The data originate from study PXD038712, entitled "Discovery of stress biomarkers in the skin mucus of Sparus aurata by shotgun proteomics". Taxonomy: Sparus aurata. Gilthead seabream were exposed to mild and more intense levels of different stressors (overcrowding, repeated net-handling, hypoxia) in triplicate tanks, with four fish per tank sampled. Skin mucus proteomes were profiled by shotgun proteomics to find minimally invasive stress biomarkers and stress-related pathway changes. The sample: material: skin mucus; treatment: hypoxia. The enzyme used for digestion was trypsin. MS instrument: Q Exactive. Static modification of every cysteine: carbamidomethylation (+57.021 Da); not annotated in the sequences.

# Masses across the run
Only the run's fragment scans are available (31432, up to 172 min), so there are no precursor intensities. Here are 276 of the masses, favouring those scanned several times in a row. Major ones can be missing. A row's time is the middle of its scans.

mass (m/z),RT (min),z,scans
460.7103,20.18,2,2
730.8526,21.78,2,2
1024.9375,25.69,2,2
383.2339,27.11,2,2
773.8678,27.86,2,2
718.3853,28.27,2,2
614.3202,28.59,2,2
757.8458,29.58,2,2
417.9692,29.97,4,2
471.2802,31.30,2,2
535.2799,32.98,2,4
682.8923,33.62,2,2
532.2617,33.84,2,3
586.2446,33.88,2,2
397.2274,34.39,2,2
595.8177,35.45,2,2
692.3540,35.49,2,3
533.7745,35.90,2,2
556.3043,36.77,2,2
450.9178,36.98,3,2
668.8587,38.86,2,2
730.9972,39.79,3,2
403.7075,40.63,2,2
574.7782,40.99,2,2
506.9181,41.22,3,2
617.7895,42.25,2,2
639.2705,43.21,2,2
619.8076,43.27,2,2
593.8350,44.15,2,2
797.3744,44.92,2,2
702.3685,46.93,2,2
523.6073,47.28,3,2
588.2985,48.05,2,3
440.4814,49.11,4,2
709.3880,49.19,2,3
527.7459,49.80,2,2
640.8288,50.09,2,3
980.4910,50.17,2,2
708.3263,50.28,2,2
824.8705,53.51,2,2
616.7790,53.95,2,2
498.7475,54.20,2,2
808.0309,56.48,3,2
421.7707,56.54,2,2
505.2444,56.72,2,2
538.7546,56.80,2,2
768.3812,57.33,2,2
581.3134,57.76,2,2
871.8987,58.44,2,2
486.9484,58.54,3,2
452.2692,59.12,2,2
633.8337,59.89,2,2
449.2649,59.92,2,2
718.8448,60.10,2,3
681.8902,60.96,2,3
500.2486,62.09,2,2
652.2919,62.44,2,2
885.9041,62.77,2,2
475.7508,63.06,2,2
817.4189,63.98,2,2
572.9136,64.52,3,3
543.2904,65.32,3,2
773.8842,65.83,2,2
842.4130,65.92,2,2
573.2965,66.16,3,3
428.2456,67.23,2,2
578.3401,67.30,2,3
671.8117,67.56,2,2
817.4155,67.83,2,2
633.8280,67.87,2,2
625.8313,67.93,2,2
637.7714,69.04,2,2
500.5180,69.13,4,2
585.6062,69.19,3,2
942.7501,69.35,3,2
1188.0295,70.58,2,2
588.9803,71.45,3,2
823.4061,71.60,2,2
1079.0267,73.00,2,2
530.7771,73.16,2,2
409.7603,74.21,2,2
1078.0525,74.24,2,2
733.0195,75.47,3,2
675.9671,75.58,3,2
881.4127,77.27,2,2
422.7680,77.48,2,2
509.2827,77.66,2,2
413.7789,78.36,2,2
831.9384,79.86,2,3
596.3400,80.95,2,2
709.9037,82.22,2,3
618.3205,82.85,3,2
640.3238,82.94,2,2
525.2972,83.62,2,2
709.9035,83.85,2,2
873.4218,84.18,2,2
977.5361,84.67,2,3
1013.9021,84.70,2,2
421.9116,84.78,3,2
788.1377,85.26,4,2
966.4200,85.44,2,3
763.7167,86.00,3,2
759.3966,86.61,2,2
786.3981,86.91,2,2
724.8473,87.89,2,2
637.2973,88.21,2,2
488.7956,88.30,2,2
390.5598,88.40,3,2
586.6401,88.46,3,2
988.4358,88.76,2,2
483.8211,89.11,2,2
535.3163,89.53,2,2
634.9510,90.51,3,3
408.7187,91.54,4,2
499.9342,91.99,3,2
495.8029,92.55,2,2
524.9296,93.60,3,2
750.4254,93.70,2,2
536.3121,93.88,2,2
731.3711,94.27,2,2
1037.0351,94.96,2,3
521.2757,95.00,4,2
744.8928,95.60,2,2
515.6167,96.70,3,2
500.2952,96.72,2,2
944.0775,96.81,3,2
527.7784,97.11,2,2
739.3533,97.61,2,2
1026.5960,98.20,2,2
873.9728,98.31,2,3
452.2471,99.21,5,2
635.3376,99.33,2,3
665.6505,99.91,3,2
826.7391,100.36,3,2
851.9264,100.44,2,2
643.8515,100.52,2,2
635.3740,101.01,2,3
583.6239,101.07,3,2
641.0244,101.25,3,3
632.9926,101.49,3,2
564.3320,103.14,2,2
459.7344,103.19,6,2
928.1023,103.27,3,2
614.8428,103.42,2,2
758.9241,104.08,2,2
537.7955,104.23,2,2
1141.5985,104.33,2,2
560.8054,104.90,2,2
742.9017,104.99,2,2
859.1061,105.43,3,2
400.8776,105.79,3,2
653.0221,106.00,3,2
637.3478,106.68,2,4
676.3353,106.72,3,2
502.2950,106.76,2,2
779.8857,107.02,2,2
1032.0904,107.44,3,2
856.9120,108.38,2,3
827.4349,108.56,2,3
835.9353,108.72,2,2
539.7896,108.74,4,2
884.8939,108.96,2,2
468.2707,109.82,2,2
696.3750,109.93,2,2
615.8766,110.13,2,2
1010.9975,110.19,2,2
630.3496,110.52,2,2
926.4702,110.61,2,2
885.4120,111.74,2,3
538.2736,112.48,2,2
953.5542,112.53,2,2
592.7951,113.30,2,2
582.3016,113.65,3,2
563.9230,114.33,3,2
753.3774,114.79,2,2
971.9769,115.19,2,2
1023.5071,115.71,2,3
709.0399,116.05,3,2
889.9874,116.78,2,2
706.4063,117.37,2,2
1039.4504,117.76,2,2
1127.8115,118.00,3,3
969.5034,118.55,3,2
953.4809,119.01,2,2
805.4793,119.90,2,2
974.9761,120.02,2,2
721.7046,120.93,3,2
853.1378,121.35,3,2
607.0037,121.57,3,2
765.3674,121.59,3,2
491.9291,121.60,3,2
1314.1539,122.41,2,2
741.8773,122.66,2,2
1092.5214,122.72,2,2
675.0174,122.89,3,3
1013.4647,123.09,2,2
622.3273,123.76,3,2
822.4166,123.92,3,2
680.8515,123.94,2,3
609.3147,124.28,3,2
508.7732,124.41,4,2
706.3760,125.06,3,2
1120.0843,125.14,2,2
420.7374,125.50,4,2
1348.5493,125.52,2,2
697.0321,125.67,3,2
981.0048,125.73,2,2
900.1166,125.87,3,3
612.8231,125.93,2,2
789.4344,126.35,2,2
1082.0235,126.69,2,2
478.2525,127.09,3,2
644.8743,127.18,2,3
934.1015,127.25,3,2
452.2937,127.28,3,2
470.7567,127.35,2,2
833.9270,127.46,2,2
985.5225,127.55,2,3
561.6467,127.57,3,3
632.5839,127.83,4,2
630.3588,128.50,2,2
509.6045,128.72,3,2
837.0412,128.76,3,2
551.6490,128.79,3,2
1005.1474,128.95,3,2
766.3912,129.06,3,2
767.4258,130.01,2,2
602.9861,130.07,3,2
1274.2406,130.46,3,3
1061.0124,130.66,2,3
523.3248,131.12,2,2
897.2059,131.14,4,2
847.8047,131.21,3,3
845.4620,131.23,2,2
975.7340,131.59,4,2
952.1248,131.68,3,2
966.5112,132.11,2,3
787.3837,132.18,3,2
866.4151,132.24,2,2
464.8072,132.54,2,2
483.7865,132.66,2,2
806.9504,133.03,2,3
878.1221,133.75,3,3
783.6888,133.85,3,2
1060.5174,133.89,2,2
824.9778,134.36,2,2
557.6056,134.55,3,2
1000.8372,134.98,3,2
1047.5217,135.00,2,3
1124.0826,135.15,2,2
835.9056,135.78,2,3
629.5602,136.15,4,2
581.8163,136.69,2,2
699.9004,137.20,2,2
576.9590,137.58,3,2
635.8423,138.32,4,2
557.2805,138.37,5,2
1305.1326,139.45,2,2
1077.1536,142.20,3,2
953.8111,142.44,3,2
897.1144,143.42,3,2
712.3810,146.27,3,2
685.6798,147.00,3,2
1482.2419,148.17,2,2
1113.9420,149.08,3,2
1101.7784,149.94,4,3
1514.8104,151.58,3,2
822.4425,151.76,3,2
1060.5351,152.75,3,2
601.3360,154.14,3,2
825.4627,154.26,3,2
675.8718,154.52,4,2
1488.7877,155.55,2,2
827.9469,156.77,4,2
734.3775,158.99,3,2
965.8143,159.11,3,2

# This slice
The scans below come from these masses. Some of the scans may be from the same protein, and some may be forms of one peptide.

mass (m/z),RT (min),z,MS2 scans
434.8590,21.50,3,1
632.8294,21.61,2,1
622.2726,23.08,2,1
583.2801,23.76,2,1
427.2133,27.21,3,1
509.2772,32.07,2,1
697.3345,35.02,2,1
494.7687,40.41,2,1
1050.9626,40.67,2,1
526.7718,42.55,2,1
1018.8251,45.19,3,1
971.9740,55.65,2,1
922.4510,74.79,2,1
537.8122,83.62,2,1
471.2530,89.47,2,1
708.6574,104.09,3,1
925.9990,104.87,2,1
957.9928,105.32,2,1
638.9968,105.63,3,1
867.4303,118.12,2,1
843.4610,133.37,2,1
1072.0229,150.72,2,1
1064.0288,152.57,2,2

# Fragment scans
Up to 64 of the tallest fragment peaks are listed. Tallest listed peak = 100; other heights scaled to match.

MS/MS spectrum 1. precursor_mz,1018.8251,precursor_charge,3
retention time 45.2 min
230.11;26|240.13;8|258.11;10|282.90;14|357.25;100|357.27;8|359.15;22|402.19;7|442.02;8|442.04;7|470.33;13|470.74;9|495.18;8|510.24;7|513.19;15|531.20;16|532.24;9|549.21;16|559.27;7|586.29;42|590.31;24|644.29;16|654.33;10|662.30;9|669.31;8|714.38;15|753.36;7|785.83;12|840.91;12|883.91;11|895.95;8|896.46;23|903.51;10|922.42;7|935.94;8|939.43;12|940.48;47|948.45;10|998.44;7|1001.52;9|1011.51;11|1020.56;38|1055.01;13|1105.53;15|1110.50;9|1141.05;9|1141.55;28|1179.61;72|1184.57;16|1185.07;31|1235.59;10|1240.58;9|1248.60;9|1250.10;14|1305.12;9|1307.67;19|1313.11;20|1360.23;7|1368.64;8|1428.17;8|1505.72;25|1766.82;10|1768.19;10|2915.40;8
Annotation:
586.29: y5
714.38: y6 +K
940.48: y8 +PE
470.74: y8++
1011.51: y9 +A
1179.61: y11 +PA
590.31: y11++
1307.67: y13 +GA
654.33: y13++
1766.82: y18
883.91: y18++
1055.01: y21++ +TLQ
1105.53: y22++ +T
1141.05: y23++ +A
1184.57: y24++ +S
1248.60: y25++ +Q
1313.11: y26++ +E
559.27: b5
939.43: y19-NH3++
1368.64: y27-NH3++
669.31: b6-H2O
240.13: internal-APA
258.11: internal-GAE
359.15: internal-TQE
1185.07: y24++ isotope
Leading candidate: TVTQEQSATTLQSGAEDGAPAAPEKPEGQR 0.90

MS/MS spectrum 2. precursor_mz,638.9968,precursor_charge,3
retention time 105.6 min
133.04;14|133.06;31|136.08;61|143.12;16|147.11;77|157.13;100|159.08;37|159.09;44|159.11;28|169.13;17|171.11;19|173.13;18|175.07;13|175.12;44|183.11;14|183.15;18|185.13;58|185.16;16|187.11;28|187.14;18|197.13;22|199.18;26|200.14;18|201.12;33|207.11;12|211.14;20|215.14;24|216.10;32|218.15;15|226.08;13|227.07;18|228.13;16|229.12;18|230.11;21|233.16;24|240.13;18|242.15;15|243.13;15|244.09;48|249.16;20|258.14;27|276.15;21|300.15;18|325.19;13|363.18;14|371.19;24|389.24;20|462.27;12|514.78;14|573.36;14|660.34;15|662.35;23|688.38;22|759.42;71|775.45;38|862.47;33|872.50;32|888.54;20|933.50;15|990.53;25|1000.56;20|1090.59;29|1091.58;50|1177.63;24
Annotation:
147.11: y1 +K
276.15: y2 +E
389.24: y3 +I
573.36: y5 +AI
688.38: y6 +D
759.42: y7 +A
872.50: y8 +L
1000.56: y9 +Q
244.09: b2 +DQ
258.14: y2-H2O
226.08: b2-H2O
227.07: b2-NH3
216.10: a2
300.15: internal-LAD
371.19: internal-LADA
Leading candidate: DQSQLTNQQLADAIIEK 0.99

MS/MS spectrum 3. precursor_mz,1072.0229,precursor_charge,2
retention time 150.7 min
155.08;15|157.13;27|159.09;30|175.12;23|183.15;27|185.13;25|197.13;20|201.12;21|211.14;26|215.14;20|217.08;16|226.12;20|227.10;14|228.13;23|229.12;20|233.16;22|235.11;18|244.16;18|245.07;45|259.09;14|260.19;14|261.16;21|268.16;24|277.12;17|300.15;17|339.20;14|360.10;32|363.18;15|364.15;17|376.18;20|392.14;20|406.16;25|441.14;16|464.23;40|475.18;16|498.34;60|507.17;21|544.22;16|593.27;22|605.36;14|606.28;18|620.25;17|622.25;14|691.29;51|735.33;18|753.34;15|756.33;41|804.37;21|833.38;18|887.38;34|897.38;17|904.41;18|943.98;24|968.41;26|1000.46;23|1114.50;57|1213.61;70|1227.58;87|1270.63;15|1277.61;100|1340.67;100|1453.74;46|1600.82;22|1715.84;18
Annotation:
897.38: y8
968.41: y9 +A
1277.61: y12 +PLV
201.12: b2 +LS
606.28: b5 +FEE
753.34: b6 +F
833.38: y8-CH4SO
904.41: y9-CH4SO
1213.61: y12-CH4SO
735.33: b6-H2O
Leading candidate: LSFEEFLPLVAGLSM[Oxidation]ACDK 0.90

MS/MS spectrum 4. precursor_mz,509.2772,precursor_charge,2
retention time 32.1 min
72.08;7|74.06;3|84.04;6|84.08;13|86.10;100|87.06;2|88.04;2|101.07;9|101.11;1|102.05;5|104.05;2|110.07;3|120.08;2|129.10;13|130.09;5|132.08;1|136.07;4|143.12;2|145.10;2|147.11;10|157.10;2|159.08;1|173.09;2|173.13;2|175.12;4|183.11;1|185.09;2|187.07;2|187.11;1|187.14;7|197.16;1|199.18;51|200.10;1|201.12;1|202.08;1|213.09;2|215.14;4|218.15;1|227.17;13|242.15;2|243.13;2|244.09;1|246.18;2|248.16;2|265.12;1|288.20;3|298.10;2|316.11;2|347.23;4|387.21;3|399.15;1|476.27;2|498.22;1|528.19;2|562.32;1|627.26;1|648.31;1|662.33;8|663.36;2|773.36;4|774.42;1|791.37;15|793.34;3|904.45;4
Annotation:
147.11: y1 +K
246.18: y2 +V
347.23: y3 +T
476.27: y4 +E
662.33: y6 +GE
791.37: y7 +E
904.45: y8 +L
227.17: b2 +LL
129.10: y1-H2O
130.09: y1-NH3
773.36: y7-H2O
199.18: a2
159.08: internal-EG-CO
173.13: internal-TV-CO
183.11: internal-TV-H2O
187.07: internal-EG
201.12: internal-TV
215.14: internal-LE-CO
243.13: internal-LE
298.10: internal-EGE-H2O
316.11: internal-EGE
72.08: Imm-V
74.06: Imm-T
84.04: Imm-E-H2O
84.08: Imm-K-NH3
86.10: Imm-L/I
101.11: Imm-K
102.05: Imm-E
Leading candidate: LLEGEETVK 0.99

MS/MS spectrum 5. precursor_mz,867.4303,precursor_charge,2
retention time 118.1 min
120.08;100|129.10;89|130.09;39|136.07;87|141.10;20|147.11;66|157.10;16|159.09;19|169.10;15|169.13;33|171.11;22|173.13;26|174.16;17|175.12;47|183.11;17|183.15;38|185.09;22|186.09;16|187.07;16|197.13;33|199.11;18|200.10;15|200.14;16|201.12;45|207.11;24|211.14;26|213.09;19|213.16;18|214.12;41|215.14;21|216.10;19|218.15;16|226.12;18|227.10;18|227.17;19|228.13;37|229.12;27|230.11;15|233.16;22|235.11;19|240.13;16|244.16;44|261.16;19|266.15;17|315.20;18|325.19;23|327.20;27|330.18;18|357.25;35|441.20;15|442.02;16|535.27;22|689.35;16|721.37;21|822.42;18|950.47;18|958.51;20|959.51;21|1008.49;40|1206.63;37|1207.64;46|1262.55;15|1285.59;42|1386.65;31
Annotation:
147.11: y1 +K
218.15: y2 +A
535.27: y5 +STE
721.37: y7 +SV
822.42: y8 +T
1008.49: y9 +W
1285.59: y12 +GGY
1386.65: y13 +T
235.11: b2 +FS
129.10: y1-H2O
130.09: y1-NH3
200.14: y2-H2O
201.12: y2-NH3
330.18: b3-H2O
207.11: a2
216.10: internal-TGG
120.08: Imm-F
136.07: Imm-Y
159.09: Imm-W
Leading candidate: FSLTGGYWTSVSTEAK 0.90

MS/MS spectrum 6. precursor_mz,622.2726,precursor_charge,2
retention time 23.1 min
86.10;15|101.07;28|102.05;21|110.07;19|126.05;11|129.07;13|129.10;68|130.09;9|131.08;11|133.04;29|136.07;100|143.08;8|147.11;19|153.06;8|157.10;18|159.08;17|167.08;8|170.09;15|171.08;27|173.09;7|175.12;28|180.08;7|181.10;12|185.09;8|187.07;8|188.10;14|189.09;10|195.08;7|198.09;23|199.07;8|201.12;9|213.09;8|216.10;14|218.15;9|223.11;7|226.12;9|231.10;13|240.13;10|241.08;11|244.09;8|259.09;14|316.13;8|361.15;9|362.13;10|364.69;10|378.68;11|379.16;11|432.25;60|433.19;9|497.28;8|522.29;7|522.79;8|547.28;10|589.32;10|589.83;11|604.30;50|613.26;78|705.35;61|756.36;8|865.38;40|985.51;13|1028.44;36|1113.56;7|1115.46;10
Annotation:
175.12: y1 +R
432.25: y4 +TGV
547.28: y5 +D
604.30: y6 +G
705.35: y7 +T
865.38: y8 +C
433.19: y8++
1028.44: y9 +Y
1115.46: y10 +S
216.10: b2 +QS
379.16: b3 +Y
198.09: b2-H2O
199.07: b2-NH3
361.15: b3-H2O
362.13: b3-NH3
101.07: a1
188.10: a2
613.26: prec-H2O++
129.10: internal-GV-CO
131.08: internal-TG-CO
157.10: internal-GV
159.08: internal-TG
133.04: Imm-C(cam)
136.07: Imm-Y
Leading candidate: QSYCTGDTGVR 0.99

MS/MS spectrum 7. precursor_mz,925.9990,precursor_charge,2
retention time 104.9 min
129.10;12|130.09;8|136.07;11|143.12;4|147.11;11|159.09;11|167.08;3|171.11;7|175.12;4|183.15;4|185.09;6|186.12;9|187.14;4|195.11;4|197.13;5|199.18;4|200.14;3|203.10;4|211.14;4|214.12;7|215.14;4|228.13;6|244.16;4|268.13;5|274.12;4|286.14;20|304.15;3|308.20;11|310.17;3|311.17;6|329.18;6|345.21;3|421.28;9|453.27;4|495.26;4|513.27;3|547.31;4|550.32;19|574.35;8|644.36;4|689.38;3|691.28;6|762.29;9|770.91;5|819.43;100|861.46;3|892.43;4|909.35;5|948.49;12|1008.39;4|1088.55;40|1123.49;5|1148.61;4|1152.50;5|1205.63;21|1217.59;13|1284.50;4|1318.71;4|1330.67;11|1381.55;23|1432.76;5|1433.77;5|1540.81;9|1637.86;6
Annotation:
175.12: y1 +R
892.43: y8
1088.55: y10 +PV
1217.59: y11 +E
1330.67: y12 +L
1540.81: y14 +PI
770.91: y14++
1637.86: y15 +P
819.43: y15++
214.12: b2 +NV
311.17: b3 +P
186.12: a2
308.20: internal-PPI
421.28: internal-PPIL
453.27: internal-PILE
550.32: internal-PPILE
Leading candidate: NVPPILEPVGCSTLAQR 0.90
Apparently also in the isolation window: AVDWPFEEDDSGCPTK (2+, m/z 926.89): y1 147.11, b2 171.11, b3 286.14, y3 345.21, y9 1008.39, y11 1284.50, y12 1381.55

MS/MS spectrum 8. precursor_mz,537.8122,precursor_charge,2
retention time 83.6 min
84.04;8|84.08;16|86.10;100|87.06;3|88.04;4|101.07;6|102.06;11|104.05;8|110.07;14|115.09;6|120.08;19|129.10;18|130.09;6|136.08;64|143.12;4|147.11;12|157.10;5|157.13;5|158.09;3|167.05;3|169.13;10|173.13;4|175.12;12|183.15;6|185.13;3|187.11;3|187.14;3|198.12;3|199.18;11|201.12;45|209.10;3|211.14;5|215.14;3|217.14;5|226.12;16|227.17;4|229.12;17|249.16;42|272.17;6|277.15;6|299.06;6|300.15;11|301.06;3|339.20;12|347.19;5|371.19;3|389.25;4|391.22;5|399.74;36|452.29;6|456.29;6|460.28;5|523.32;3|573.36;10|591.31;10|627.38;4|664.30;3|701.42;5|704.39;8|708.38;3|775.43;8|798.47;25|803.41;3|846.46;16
Annotation:
147.11: y1 +K
347.19: y3 +AE
460.28: y4 +L
573.36: y5 +L
701.42: y6 +Q
798.47: y7 +P
399.74: y7++
277.15: b2 +YL
129.10: y1-H2O
130.09: y1-NH3
391.22: y7-NH3++
249.16: a2
157.13: internal-LA-CO
183.15: internal-LP-CO
185.13: internal-LA
198.12: internal-PQ-CO
199.18: internal-LL-CO
211.14: internal-LP
226.12: internal-PQ
227.17: internal-LL
339.20: internal-LPQ
452.29: internal-LPQL
523.32: internal-PQLLA
84.04: Imm-E-H2O
84.08: Imm-K-NH3
86.10: Imm-L/I
101.07: Imm-Q
102.06: Imm-E
136.08: Imm-Y
Leading candidate: YLPQLLAEK 0.99

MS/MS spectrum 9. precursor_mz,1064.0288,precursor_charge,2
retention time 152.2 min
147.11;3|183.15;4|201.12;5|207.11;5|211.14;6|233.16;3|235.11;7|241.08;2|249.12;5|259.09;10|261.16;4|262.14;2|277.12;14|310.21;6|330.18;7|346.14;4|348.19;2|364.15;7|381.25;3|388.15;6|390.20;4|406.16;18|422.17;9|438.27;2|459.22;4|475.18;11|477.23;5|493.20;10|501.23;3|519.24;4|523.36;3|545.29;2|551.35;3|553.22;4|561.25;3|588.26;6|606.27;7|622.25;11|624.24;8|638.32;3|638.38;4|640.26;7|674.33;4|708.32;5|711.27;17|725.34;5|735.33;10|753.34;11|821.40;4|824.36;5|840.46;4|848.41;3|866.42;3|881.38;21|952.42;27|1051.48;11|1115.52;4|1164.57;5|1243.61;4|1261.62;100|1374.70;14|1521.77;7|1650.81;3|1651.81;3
Compared with scan 3, the neutral mass is about 15.99 Da lighter. Recurring here: that scan's b2, b5 and b6. Shifted by that mass: scan 3's y8 to 881.38, y9 to 952.42, y12 to 1261.62.
Annotation:
147.11: y1 +K
262.14: y2 +D
422.17: y3 +C
493.20: y4 +A
624.24: y5 +M
711.27: y6 +S
824.36: y7 +L
881.38: y8 +G
952.42: y9 +A
1051.48: y10 +V
1164.57: y11 +L
1261.62: y12 +P
1374.70: y13 +L
1521.77: y14 +F
1650.81: y15 +E
201.12: b2 +LS
348.19: b3 +F
477.23: b4 +E
606.27: b5 +E
753.34: b6 +F
866.42: b7 +L
1243.61: y12-H2O
330.18: b3-H2O
459.22: b4-H2O
588.26: b5-H2O
735.33: b6-H2O
848.41: b7-H2O
725.34: a6
183.15: internal-LP-CO
207.11: internal-SF-CO
211.14: internal-LP
233.16: internal-FL-CO
235.11: internal-SF
241.08: internal-EE-H2O
249.12: internal-FE-CO
259.09: internal-EE
261.16: internal-FL
277.12: internal-FE
310.21: internal-PLV
346.14: internal-SFE-H2O
364.15: internal-SFE
381.25: internal-PLVA
388.15: internal-FEE-H2O
390.20: internal-EFL
406.16: internal-FEE
438.27: internal-PLVAG
519.24: internal-EEFL
551.35: internal-PLVAGL
553.22: internal-FEEF
1651.81: y15 isotope
Leading candidate: LSFEEFLPLVAGLSMACDK 0.99

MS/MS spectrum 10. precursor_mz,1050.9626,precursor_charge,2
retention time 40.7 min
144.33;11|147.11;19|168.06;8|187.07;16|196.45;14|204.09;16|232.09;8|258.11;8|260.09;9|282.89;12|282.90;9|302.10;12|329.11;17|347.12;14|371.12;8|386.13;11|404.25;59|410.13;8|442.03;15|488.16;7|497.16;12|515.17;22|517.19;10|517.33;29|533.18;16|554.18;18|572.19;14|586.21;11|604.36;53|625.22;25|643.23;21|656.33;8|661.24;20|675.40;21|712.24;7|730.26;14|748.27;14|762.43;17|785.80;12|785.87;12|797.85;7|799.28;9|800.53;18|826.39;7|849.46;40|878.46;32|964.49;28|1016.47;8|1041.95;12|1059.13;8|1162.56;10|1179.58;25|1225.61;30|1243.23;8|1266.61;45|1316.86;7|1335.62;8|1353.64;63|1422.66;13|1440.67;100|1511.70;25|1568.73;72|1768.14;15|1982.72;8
Annotation:
147.11: y1 +K
404.25: y4 +GSL
517.33: y5 +L
604.36: y6 +S
675.40: y7 +A
762.43: y8 +S
849.46: y9 +S
964.49: y10 +D
1179.58: y12 +QS
1266.61: y13 +S
1353.64: y14 +S
1440.67: y15 +S
1511.70: y16 +A
1568.73: y17 +G
232.09: b3 +SGS
347.12: b4 +D
533.18: b6 +GE
661.24: b8 +GA
748.27: b9 +S
1162.56: y12-NH3
1335.62: y14-H2O
1422.66: y15-H2O
329.11: b4-H2O
386.13: b5-H2O
515.17: b6-H2O
572.19: b7-H2O
643.23: b8-H2O
730.26: b9-H2O
1041.95: prec-H2O++
187.07: internal-GE
258.11: internal-EGA
260.09: internal-GSD
302.10: internal-DGE
Leading candidate: SGSDGEGASSSQSDSSASLGSLK 0.99

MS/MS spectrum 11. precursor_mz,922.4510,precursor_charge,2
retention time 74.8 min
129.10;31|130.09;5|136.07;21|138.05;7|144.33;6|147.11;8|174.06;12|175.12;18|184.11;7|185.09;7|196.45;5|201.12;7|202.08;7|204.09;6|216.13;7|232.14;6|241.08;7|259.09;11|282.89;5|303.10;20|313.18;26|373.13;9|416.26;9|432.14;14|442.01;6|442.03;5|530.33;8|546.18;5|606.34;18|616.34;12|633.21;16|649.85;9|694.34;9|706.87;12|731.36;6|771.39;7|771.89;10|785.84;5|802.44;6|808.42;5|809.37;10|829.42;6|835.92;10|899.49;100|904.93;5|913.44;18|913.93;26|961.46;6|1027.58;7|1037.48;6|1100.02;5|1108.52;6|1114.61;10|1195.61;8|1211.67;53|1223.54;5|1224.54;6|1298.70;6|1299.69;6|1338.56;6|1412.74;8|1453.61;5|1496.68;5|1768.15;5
Annotation:
175.12: y1 +R
232.14: y2 +G
416.26: y4 +LA
616.34: y6 +AE
802.44: y8 +SV
899.49: y9 +P
1027.58: y10 +K
1114.61: y11 +S
1211.67: y12 +P
606.34: y12++
1298.70: y13 +S
649.85: y13++
1412.74: y14 +N
706.87: y14++
771.39: y15++ +E
835.92: y16++ +E
174.06: b1 +[Acetyl]-M
303.10: b2 +E
432.14: b3 +E
546.18: b4 +N
633.21: b5 +S
913.44: prec-H2O++
913.93: prec-NH3++
185.09: internal-SP
202.08: internal-NS
216.13: internal-SK
241.08: internal-EE-H2O
259.09: internal-EE
313.18: internal-PSK
373.13: internal-EEN
771.89: y15++ isotope
1299.69: y13 isotope
Leading candidate: [Acetyl]-MEENSPSKPSVAELAGR 0.99

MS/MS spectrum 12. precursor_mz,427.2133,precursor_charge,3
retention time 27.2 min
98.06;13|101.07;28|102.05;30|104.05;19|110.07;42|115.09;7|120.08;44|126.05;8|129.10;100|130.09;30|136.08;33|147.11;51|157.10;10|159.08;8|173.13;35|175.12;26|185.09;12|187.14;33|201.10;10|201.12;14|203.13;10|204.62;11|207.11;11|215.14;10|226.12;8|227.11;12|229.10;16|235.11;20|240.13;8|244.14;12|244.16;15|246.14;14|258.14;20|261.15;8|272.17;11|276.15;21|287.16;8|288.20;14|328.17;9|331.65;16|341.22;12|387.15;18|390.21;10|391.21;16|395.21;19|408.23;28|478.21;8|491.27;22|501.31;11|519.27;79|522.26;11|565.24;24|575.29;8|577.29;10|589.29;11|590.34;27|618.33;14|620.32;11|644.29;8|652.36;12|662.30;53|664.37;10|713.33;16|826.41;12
Annotation:
147.11: y1 +K
276.15: y2 +E
478.21: y4 +SD
565.24: y5 +S
662.30: y6 +P
331.65: y6++
244.14: b2 +SR
391.21: b3 +F
519.27: b4 +Q
618.33: b5 +V
129.10: y1-H2O
130.09: y1-NH3
258.14: y2-H2O
644.29: y6-H2O
227.11: b2-NH3
491.27: a4
590.34: a5
387.15: internal-PSSD
101.07: Imm-Q
102.05: Imm-E
120.08: Imm-F
Leading candidate: SRFQVPSSDEK 0.99

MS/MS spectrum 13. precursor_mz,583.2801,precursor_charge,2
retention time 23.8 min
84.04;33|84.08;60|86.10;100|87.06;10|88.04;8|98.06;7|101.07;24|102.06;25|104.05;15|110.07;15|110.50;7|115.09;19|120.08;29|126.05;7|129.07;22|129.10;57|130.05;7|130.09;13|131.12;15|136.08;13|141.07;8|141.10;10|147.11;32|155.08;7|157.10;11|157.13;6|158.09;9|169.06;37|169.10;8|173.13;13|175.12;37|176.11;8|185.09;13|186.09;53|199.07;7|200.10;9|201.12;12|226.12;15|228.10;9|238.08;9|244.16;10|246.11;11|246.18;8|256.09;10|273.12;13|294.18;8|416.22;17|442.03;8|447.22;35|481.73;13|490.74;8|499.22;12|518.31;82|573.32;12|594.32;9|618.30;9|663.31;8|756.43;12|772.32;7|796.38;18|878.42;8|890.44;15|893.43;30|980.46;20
Annotation:
147.11: y1 +K
294.18: y2 +F
594.32: y5 +TAQ
796.38: y7 +SD
893.43: y8 +P
447.22: y8++
980.46: y9 +S
490.74: y9++
186.09: b2 +GQ
273.12: b3 +S
129.10: y1-H2O
130.09: y1-NH3
481.73: y9-H2O++
169.06: b2-NH3
256.09: b3-NH3
158.09: a2
84.04: Imm-Q-NH3
84.08: Imm-K-NH3
88.04: Imm-D
101.07: Imm-Q
120.08: Imm-F
Leading candidate: GQSPSDTAQFK 0.99

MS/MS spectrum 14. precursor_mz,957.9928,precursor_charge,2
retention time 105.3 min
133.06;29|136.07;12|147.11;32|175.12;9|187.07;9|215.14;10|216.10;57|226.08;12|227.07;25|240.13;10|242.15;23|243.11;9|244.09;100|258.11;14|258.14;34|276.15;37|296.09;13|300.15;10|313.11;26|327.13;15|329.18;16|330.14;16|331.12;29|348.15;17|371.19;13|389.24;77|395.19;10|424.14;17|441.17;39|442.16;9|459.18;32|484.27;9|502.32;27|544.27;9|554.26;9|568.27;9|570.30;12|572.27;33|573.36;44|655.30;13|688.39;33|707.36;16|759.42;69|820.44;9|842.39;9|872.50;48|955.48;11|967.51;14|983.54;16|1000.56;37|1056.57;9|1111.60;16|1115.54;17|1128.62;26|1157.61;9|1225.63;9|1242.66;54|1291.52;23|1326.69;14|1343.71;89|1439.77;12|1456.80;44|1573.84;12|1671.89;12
The same neutral mass as scan 2, in a different charge state and at about the same time. Recurring here: that scan's y1, y2, y3, y5, y6, y7, y8 and y9.
Annotation:
147.11: y1 +K
276.15: y2 +E
389.24: y3 +I
502.32: y4 +I
573.36: y5 +A
688.39: y6 +D
759.42: y7 +A
872.50: y8 +L
1000.56: y9 +Q
1128.62: y10 +Q
1242.66: y11 +N
1343.71: y12 +T
1456.80: y13 +L
1671.89: y15 +SQ
244.09: b2 +DQ
331.12: b3 +S
459.18: b4 +Q
572.27: b5 +L
258.14: y2-H2O
983.54: y9-NH3
1111.60: y10-NH3
1225.63: y11-NH3
1326.69: y12-NH3
1439.77: y13-NH3
226.08: b2-H2O
227.07: b2-NH3
313.11: b3-H2O
441.17: b4-H2O
442.16: b4-NH3
554.26: b5-H2O
655.30: b6-H2O
216.10: a2
544.27: a5
187.07: internal-AD
215.14: internal-LT
242.15: internal-QL
243.11: internal-NQ
258.11: internal-ADA
300.15: internal-LAD
329.18: internal-SQL
371.19: internal-LADA
Leading candidate: DQSQLTNQQLADAIIEK 0.99

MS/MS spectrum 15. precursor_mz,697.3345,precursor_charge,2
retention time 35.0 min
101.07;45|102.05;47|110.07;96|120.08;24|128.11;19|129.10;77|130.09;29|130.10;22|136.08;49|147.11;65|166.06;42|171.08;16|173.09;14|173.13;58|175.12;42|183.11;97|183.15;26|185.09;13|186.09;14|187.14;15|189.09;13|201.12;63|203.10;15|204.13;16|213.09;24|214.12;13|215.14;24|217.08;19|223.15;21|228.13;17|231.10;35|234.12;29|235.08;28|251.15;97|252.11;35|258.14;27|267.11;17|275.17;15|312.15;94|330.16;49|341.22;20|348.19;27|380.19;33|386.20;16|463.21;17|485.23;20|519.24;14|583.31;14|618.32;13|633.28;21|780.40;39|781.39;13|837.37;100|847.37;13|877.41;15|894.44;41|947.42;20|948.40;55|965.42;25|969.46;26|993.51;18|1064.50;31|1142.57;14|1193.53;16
Annotation:
147.11: y1 +K
275.17: y2 +Q
519.24: y4 +DE
633.28: y5 +N
837.37: y7 +GF
965.42: y8 +Q
1064.50: y9 +V
1193.53: y10 +E
201.12: b2 +VT
330.16: b3 +E
129.10: y1-H2O
130.09: y1-NH3
258.14: y2-NH3
386.20: y3-H2O
947.42: y8-H2O
948.40: y8-NH3
183.11: b2-H2O
312.15: b3-H2O
173.13: a2
101.07: Imm-Q
102.05: Imm-E
120.08: Imm-F
Leading candidate: VTEVQGFNDEQK 0.99

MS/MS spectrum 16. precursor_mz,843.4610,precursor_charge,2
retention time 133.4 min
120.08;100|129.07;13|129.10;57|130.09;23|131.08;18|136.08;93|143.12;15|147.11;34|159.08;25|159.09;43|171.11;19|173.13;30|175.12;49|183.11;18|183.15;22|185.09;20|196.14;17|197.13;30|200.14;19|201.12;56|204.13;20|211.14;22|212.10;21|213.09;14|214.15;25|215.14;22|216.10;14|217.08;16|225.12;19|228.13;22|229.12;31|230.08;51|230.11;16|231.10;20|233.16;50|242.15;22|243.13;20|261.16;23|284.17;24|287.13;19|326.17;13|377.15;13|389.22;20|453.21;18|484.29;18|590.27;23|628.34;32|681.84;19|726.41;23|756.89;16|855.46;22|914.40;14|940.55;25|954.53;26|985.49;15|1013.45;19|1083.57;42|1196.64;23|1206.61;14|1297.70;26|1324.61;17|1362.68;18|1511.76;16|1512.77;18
Annotation:
147.11: y1 +K
284.17: y2 +H
484.29: y4 +SL
726.41: y6 +LE
855.46: y7 +E
954.53: y8 +V
1083.57: y9 +E
1196.64: y10 +L
1297.70: y11 +T
261.16: b2 +FL
389.22: b3 +Q
129.10: y1-H2O
130.09: y1-NH3
233.16: a2
120.08: Imm-F
Leading candidate: FLQTLEVELESLHK 0.99

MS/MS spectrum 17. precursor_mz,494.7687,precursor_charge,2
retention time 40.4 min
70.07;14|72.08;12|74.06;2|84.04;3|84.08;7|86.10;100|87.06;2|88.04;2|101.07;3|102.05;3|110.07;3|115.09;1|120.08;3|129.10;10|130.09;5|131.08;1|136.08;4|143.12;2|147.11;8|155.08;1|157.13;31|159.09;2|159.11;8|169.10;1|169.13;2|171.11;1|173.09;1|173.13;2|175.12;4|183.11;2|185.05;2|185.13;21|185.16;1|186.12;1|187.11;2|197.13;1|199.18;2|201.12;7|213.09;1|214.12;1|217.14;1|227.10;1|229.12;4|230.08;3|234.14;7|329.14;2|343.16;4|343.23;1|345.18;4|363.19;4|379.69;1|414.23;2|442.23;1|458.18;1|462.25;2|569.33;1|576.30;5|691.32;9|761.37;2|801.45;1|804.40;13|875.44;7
Annotation:
147.11: y1 +K
234.14: y2 +S
363.19: y3 +E
462.25: y4 +V
576.30: y5 +N
691.32: y6 +D
804.40: y7 +L
875.44: y8 +A
185.13: b2 +LA
129.10: y1-H2O
130.09: y1-NH3
345.18: y3-H2O
157.13: a2
186.12: internal-NV-CO
201.12: internal-LD-CO
214.12: internal-NV
229.12: internal-LD
230.08: internal-DN
329.14: internal-DNV
343.16: internal-LDN
442.23: internal-LDNV
458.18: internal-DNVE
72.08: Imm-V
84.04: Imm-E-H2O
84.08: Imm-K-NH3
86.10: Imm-L/I
87.06: Imm-N
88.04: Imm-D
102.05: Imm-E
Leading candidate: LALDNVESK 0.99

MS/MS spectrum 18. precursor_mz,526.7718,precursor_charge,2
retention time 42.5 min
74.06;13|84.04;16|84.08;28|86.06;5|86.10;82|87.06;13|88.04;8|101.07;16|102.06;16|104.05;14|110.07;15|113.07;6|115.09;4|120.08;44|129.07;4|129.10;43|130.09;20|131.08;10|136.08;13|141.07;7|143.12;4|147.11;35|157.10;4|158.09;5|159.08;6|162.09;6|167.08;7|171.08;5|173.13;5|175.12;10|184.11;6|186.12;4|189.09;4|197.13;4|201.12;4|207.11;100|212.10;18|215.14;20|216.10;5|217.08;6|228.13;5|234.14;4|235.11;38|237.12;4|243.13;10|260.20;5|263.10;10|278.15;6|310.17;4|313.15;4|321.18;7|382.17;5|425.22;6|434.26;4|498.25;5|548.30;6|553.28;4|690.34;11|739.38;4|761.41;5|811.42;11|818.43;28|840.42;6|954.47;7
Annotation:
147.11: y1 +K
234.14: y2 +S
321.18: y3 +S
434.26: y4 +L
548.30: y5 +N
761.41: y8 +GGV
818.43: y9 +G
235.11: b2 +SF
129.10: y1-H2O
130.09: y1-NH3
207.11: a2
157.10: internal-GV
173.13: internal-LS-CO
201.12: internal-LS
228.13: internal-NL
84.08: Imm-K-NH3
86.10: Imm-L/I
87.06: Imm-N
120.08: Imm-F
Leading candidate: SFGGGVNLSSK 0.99

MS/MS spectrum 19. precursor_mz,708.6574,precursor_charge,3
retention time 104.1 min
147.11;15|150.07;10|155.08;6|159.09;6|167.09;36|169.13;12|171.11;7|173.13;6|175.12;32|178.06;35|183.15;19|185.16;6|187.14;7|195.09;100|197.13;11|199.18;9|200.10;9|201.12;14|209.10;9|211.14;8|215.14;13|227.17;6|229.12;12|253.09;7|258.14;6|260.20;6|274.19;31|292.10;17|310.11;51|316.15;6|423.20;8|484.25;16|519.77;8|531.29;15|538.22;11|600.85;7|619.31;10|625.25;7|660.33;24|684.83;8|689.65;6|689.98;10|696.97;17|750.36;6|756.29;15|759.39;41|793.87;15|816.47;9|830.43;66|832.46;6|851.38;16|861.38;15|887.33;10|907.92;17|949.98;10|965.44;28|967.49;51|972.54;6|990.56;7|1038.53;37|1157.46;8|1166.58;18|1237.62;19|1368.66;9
Annotation:
175.12: y1 +R
274.19: y2 +V
531.29: y4 +QE
660.33: y5 +E
759.39: y6 +V
830.43: y7 +A
967.49: y8 +H
484.25: y8++
1038.53: y9 +A
519.77: y9++
1166.58: y10 +Q
1237.62: y11 +A
619.31: y11++
1368.66: y12 +M
684.83: y12++
750.36: y13++ +M
793.87: y14++ +S
851.38: y15++ +D
907.92: y16++ +L
965.44: y17++ +D
689.65: y18+++ +H
195.09: b2 +GH
310.11: b3 +D
423.20: b4 +L
538.22: b5 +D
625.25: b6 +S
756.29: b7 +M
887.33: b8 +M
1157.46: b11 +AQA
292.10: b3-H2O
167.09: a2
171.11: internal-AV
200.10: internal-AQ
201.12: internal-DL-CO
209.10: internal-AH
229.12: internal-DL
253.09: internal-HD
316.15: internal-LDS
689.98: y18+++ isotope
Leading candidate: GHDLDSMMAQAHAVEQEVR 0.99

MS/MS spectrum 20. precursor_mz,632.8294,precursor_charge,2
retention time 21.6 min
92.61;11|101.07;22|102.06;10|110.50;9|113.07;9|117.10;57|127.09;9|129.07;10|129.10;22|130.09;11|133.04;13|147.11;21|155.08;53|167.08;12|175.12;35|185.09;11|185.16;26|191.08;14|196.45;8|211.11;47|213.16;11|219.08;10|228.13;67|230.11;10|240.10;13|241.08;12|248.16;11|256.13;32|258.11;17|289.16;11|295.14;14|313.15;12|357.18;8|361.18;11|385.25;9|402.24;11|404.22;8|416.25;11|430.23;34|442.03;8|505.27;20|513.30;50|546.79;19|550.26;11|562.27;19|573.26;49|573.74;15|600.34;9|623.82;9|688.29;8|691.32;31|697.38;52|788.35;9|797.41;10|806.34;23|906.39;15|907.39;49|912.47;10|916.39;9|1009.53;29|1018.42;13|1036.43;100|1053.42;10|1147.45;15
Annotation:
147.11: y1 +K
248.16: y2 +T
416.25: y4 +PA
513.30: y5 +P
600.34: y6 +S
697.38: y7 +P
912.47: y9 +SQ
1009.53: y10 +P
505.27: y10++
155.08: b2 +PG
256.13: b3 +T
129.10: y1-H2O
130.09: y1-NH3
404.22: y8-H2O++
546.79: y11-H2O++
550.26: b6-H2O
127.09: a2
228.13: a3
623.82: prec-H2O++
295.14: internal-PSQ-H2O
313.15: internal-PSQ
101.07: Imm-Q
Leading candidate: PGTPSQPSPPATK 0.99

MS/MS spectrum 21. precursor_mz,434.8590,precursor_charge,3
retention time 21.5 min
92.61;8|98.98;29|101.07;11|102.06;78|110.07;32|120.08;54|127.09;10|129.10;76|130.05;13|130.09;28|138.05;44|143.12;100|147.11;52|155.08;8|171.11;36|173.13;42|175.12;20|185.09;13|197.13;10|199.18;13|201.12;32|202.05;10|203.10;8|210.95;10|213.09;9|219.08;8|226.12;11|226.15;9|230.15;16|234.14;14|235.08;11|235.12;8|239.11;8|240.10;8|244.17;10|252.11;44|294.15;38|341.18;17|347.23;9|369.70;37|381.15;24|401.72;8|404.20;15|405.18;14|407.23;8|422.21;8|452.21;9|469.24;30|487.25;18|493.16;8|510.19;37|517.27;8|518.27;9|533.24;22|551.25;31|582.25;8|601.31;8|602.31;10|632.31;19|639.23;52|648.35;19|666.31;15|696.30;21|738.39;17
Annotation:
147.11: y1 +K
294.15: y2 +M[Oxidation]
422.21: y3 +Q
551.25: y4 +E
252.11: b2 +NH
381.15: b3 +E
510.19: b4 +E
639.23: b5 +E
129.10: y1-H2O
130.09: y1-NH3
230.15: y2-CH4SO
404.20: y3-H2O
405.18: y3-NH3
487.25: y4-CH4SO
533.24: y4-H2O
235.08: b2-NH3
493.16: b4-NH3
101.07: Imm-Q
102.06: Imm-E
110.07: Imm-H
Leading candidate: NHEEELEQM[Oxidation]K 0.99

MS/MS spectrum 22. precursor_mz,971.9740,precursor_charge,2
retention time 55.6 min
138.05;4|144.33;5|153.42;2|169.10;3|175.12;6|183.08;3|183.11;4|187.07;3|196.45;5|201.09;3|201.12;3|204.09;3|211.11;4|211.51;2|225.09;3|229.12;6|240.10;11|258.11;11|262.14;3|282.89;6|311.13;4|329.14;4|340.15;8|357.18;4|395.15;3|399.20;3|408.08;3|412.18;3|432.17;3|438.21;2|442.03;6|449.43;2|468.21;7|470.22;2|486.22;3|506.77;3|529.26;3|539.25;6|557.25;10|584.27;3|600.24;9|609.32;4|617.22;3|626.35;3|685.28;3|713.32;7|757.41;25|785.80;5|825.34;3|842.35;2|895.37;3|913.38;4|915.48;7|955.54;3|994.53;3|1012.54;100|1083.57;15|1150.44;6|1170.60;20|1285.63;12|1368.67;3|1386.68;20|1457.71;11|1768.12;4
Annotation:
175.12: y1 +R
757.41: y7
915.48: y9 +GT
1012.54: y10 +P
506.77: y10++
1083.57: y11 +A
1170.60: y12 +S
1285.63: y13 +D
1386.68: y14 +T
1457.71: y15 +A
229.12: b2 +EV
486.22: b4 +EQ
557.25: b5 +A
994.53: y10-H2O
1368.67: y14-H2O
211.11: b2-H2O
340.15: b3-H2O
468.21: b4-H2O
539.25: b5-H2O
842.35: b8-H2O
913.38: b9-H2O
201.12: a2
529.26: a5
169.10: internal-AP
183.08: internal-EA-H2O
201.09: internal-EA
240.10: internal-EQ-H2O
258.11: internal-EQ
311.13: internal-EQA-H2O
329.14: internal-EQA
357.18: internal-VEQ
470.22: internal-PATEA
Leading candidate: EVEQATDSAPGTPATEALR 0.99

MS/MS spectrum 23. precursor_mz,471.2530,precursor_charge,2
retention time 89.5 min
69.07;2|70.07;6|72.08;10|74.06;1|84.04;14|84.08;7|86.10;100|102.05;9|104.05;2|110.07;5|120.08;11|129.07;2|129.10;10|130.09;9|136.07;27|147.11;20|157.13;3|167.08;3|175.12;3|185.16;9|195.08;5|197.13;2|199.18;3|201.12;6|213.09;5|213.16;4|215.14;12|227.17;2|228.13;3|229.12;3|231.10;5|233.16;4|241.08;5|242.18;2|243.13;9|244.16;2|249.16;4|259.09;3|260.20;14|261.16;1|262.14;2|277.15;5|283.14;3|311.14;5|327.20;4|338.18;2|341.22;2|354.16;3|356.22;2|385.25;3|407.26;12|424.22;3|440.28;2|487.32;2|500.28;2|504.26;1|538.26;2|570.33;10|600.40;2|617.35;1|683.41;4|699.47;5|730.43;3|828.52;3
Annotation:
147.11: y1 +K
260.20: y2 +L
407.26: y3 +F
570.33: y4 +Y
683.41: y5 +L
259.09: b2 +EE
129.10: y1-H2O
130.09: y1-NH3
242.18: y2-H2O
277.15: y4-NH3++
241.08: b2-H2O
354.16: b3-H2O
102.05: a1
231.10: a2
215.14: internal-EL-CO
233.16: internal-FL-CO
243.13: internal-EL
261.16: internal-FL
283.14: internal-YF-CO
311.14: internal-YF
424.22: internal-LYF
84.04: Imm-E-H2O
84.08: Imm-K-NH3
86.10: Imm-L/I
120.08: Imm-F
136.07: Imm-Y
Leading candidate: EELYFLK 0.99

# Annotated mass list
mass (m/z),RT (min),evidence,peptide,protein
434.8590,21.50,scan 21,NHEEELEQM[Oxidation]K,si:ch211-243g18.2
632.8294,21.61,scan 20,PGTPSQPSPPATK,TAF6
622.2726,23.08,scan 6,QSYCTGDTGVR,SLU7
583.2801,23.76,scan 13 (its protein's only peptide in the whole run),GQSPSDTAQFK,Uridylate-specific endoribonuclease (A0A671VCX5) (rests on one peptide)
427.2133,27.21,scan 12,SRFQVPSSDEK,rpz4
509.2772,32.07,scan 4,LLEGEETVK,si:ch211-243g18.2
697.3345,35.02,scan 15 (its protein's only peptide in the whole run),VTEVQGFNDEQK,B30.2/SPRY domain-containing protein (A0A671TW33) (rests on one peptide)
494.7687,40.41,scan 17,LALDNVESK,rpz4
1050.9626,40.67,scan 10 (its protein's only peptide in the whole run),SGSDGEGASSSQSDSSASLGSLK,LDLRAP1 (rests on one peptide)
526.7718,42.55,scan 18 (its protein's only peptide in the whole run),SFGGGVNLSSK,PMPCB (rests on one peptide)
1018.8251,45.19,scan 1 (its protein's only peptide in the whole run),TVTQEQSATTLQSGAEDGAPAAPEKPEGQR,Gastrula zinc finger protein XlCGF48.2-like (A0A671Z2J0) (rests on one peptide)
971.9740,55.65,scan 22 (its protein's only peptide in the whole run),EVEQATDSAPGTPATEALR,MLYCD (rests on one peptide)
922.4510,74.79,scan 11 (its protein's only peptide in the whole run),[Acetyl]-MEENSPSKPSVAELAGR,Zgc:153184 (A0A671TDN2) (rests on one peptide)
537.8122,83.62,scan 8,YLPQLLAEK,KHDRBS1
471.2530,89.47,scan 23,EELYFLK,si:ch211-243g18.2
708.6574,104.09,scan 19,GHDLDSMMAQAHAVEQEVR,si:ch211-243g18.2
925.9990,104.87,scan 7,NVPPILEPVGCSTLAQR,RPS6KA3
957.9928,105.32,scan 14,DQSQLTNQQLADAIIEK,rpz4
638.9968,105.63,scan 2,DQSQLTNQQLADAIIEK,rpz4
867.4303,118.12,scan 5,FSLTGGYWTSVSTEAK,RPS6KA3
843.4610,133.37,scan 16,FLQTLEVELESLHK,si:ch211-243g18.2
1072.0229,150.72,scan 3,LSFEEFLPLVAGLSM[Oxidation]ACDK,Protein S100-A1-like (A0A671W834)
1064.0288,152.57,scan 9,LSFEEFLPLVAGLSMACDK,Protein S100-A1-like (A0A671W834)

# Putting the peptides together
- Scans 2, 12, 14 and 17: 3 peptides of Rapunzel 4 (rpz4, A0A671W923). These scans cover residues 50-58, 247-263 and 298-308 of its 391 residues.
- Scans 4, 16, 19, 21 and 23: 5 peptides of Si:ch211-243g18.2 (si:ch211-243g18.2, A0A671XZM5). These scans cover residues 114-132, 199-205, 207-216, 294-307 and 376-384 of its 429 residues.
- Scans 5 and 7: 2 peptides of Ribosomal protein S6 kinase (RPS6KA3, A0A671X2C1). These scans cover residues 637-652 and 712-728 of its 739 residues.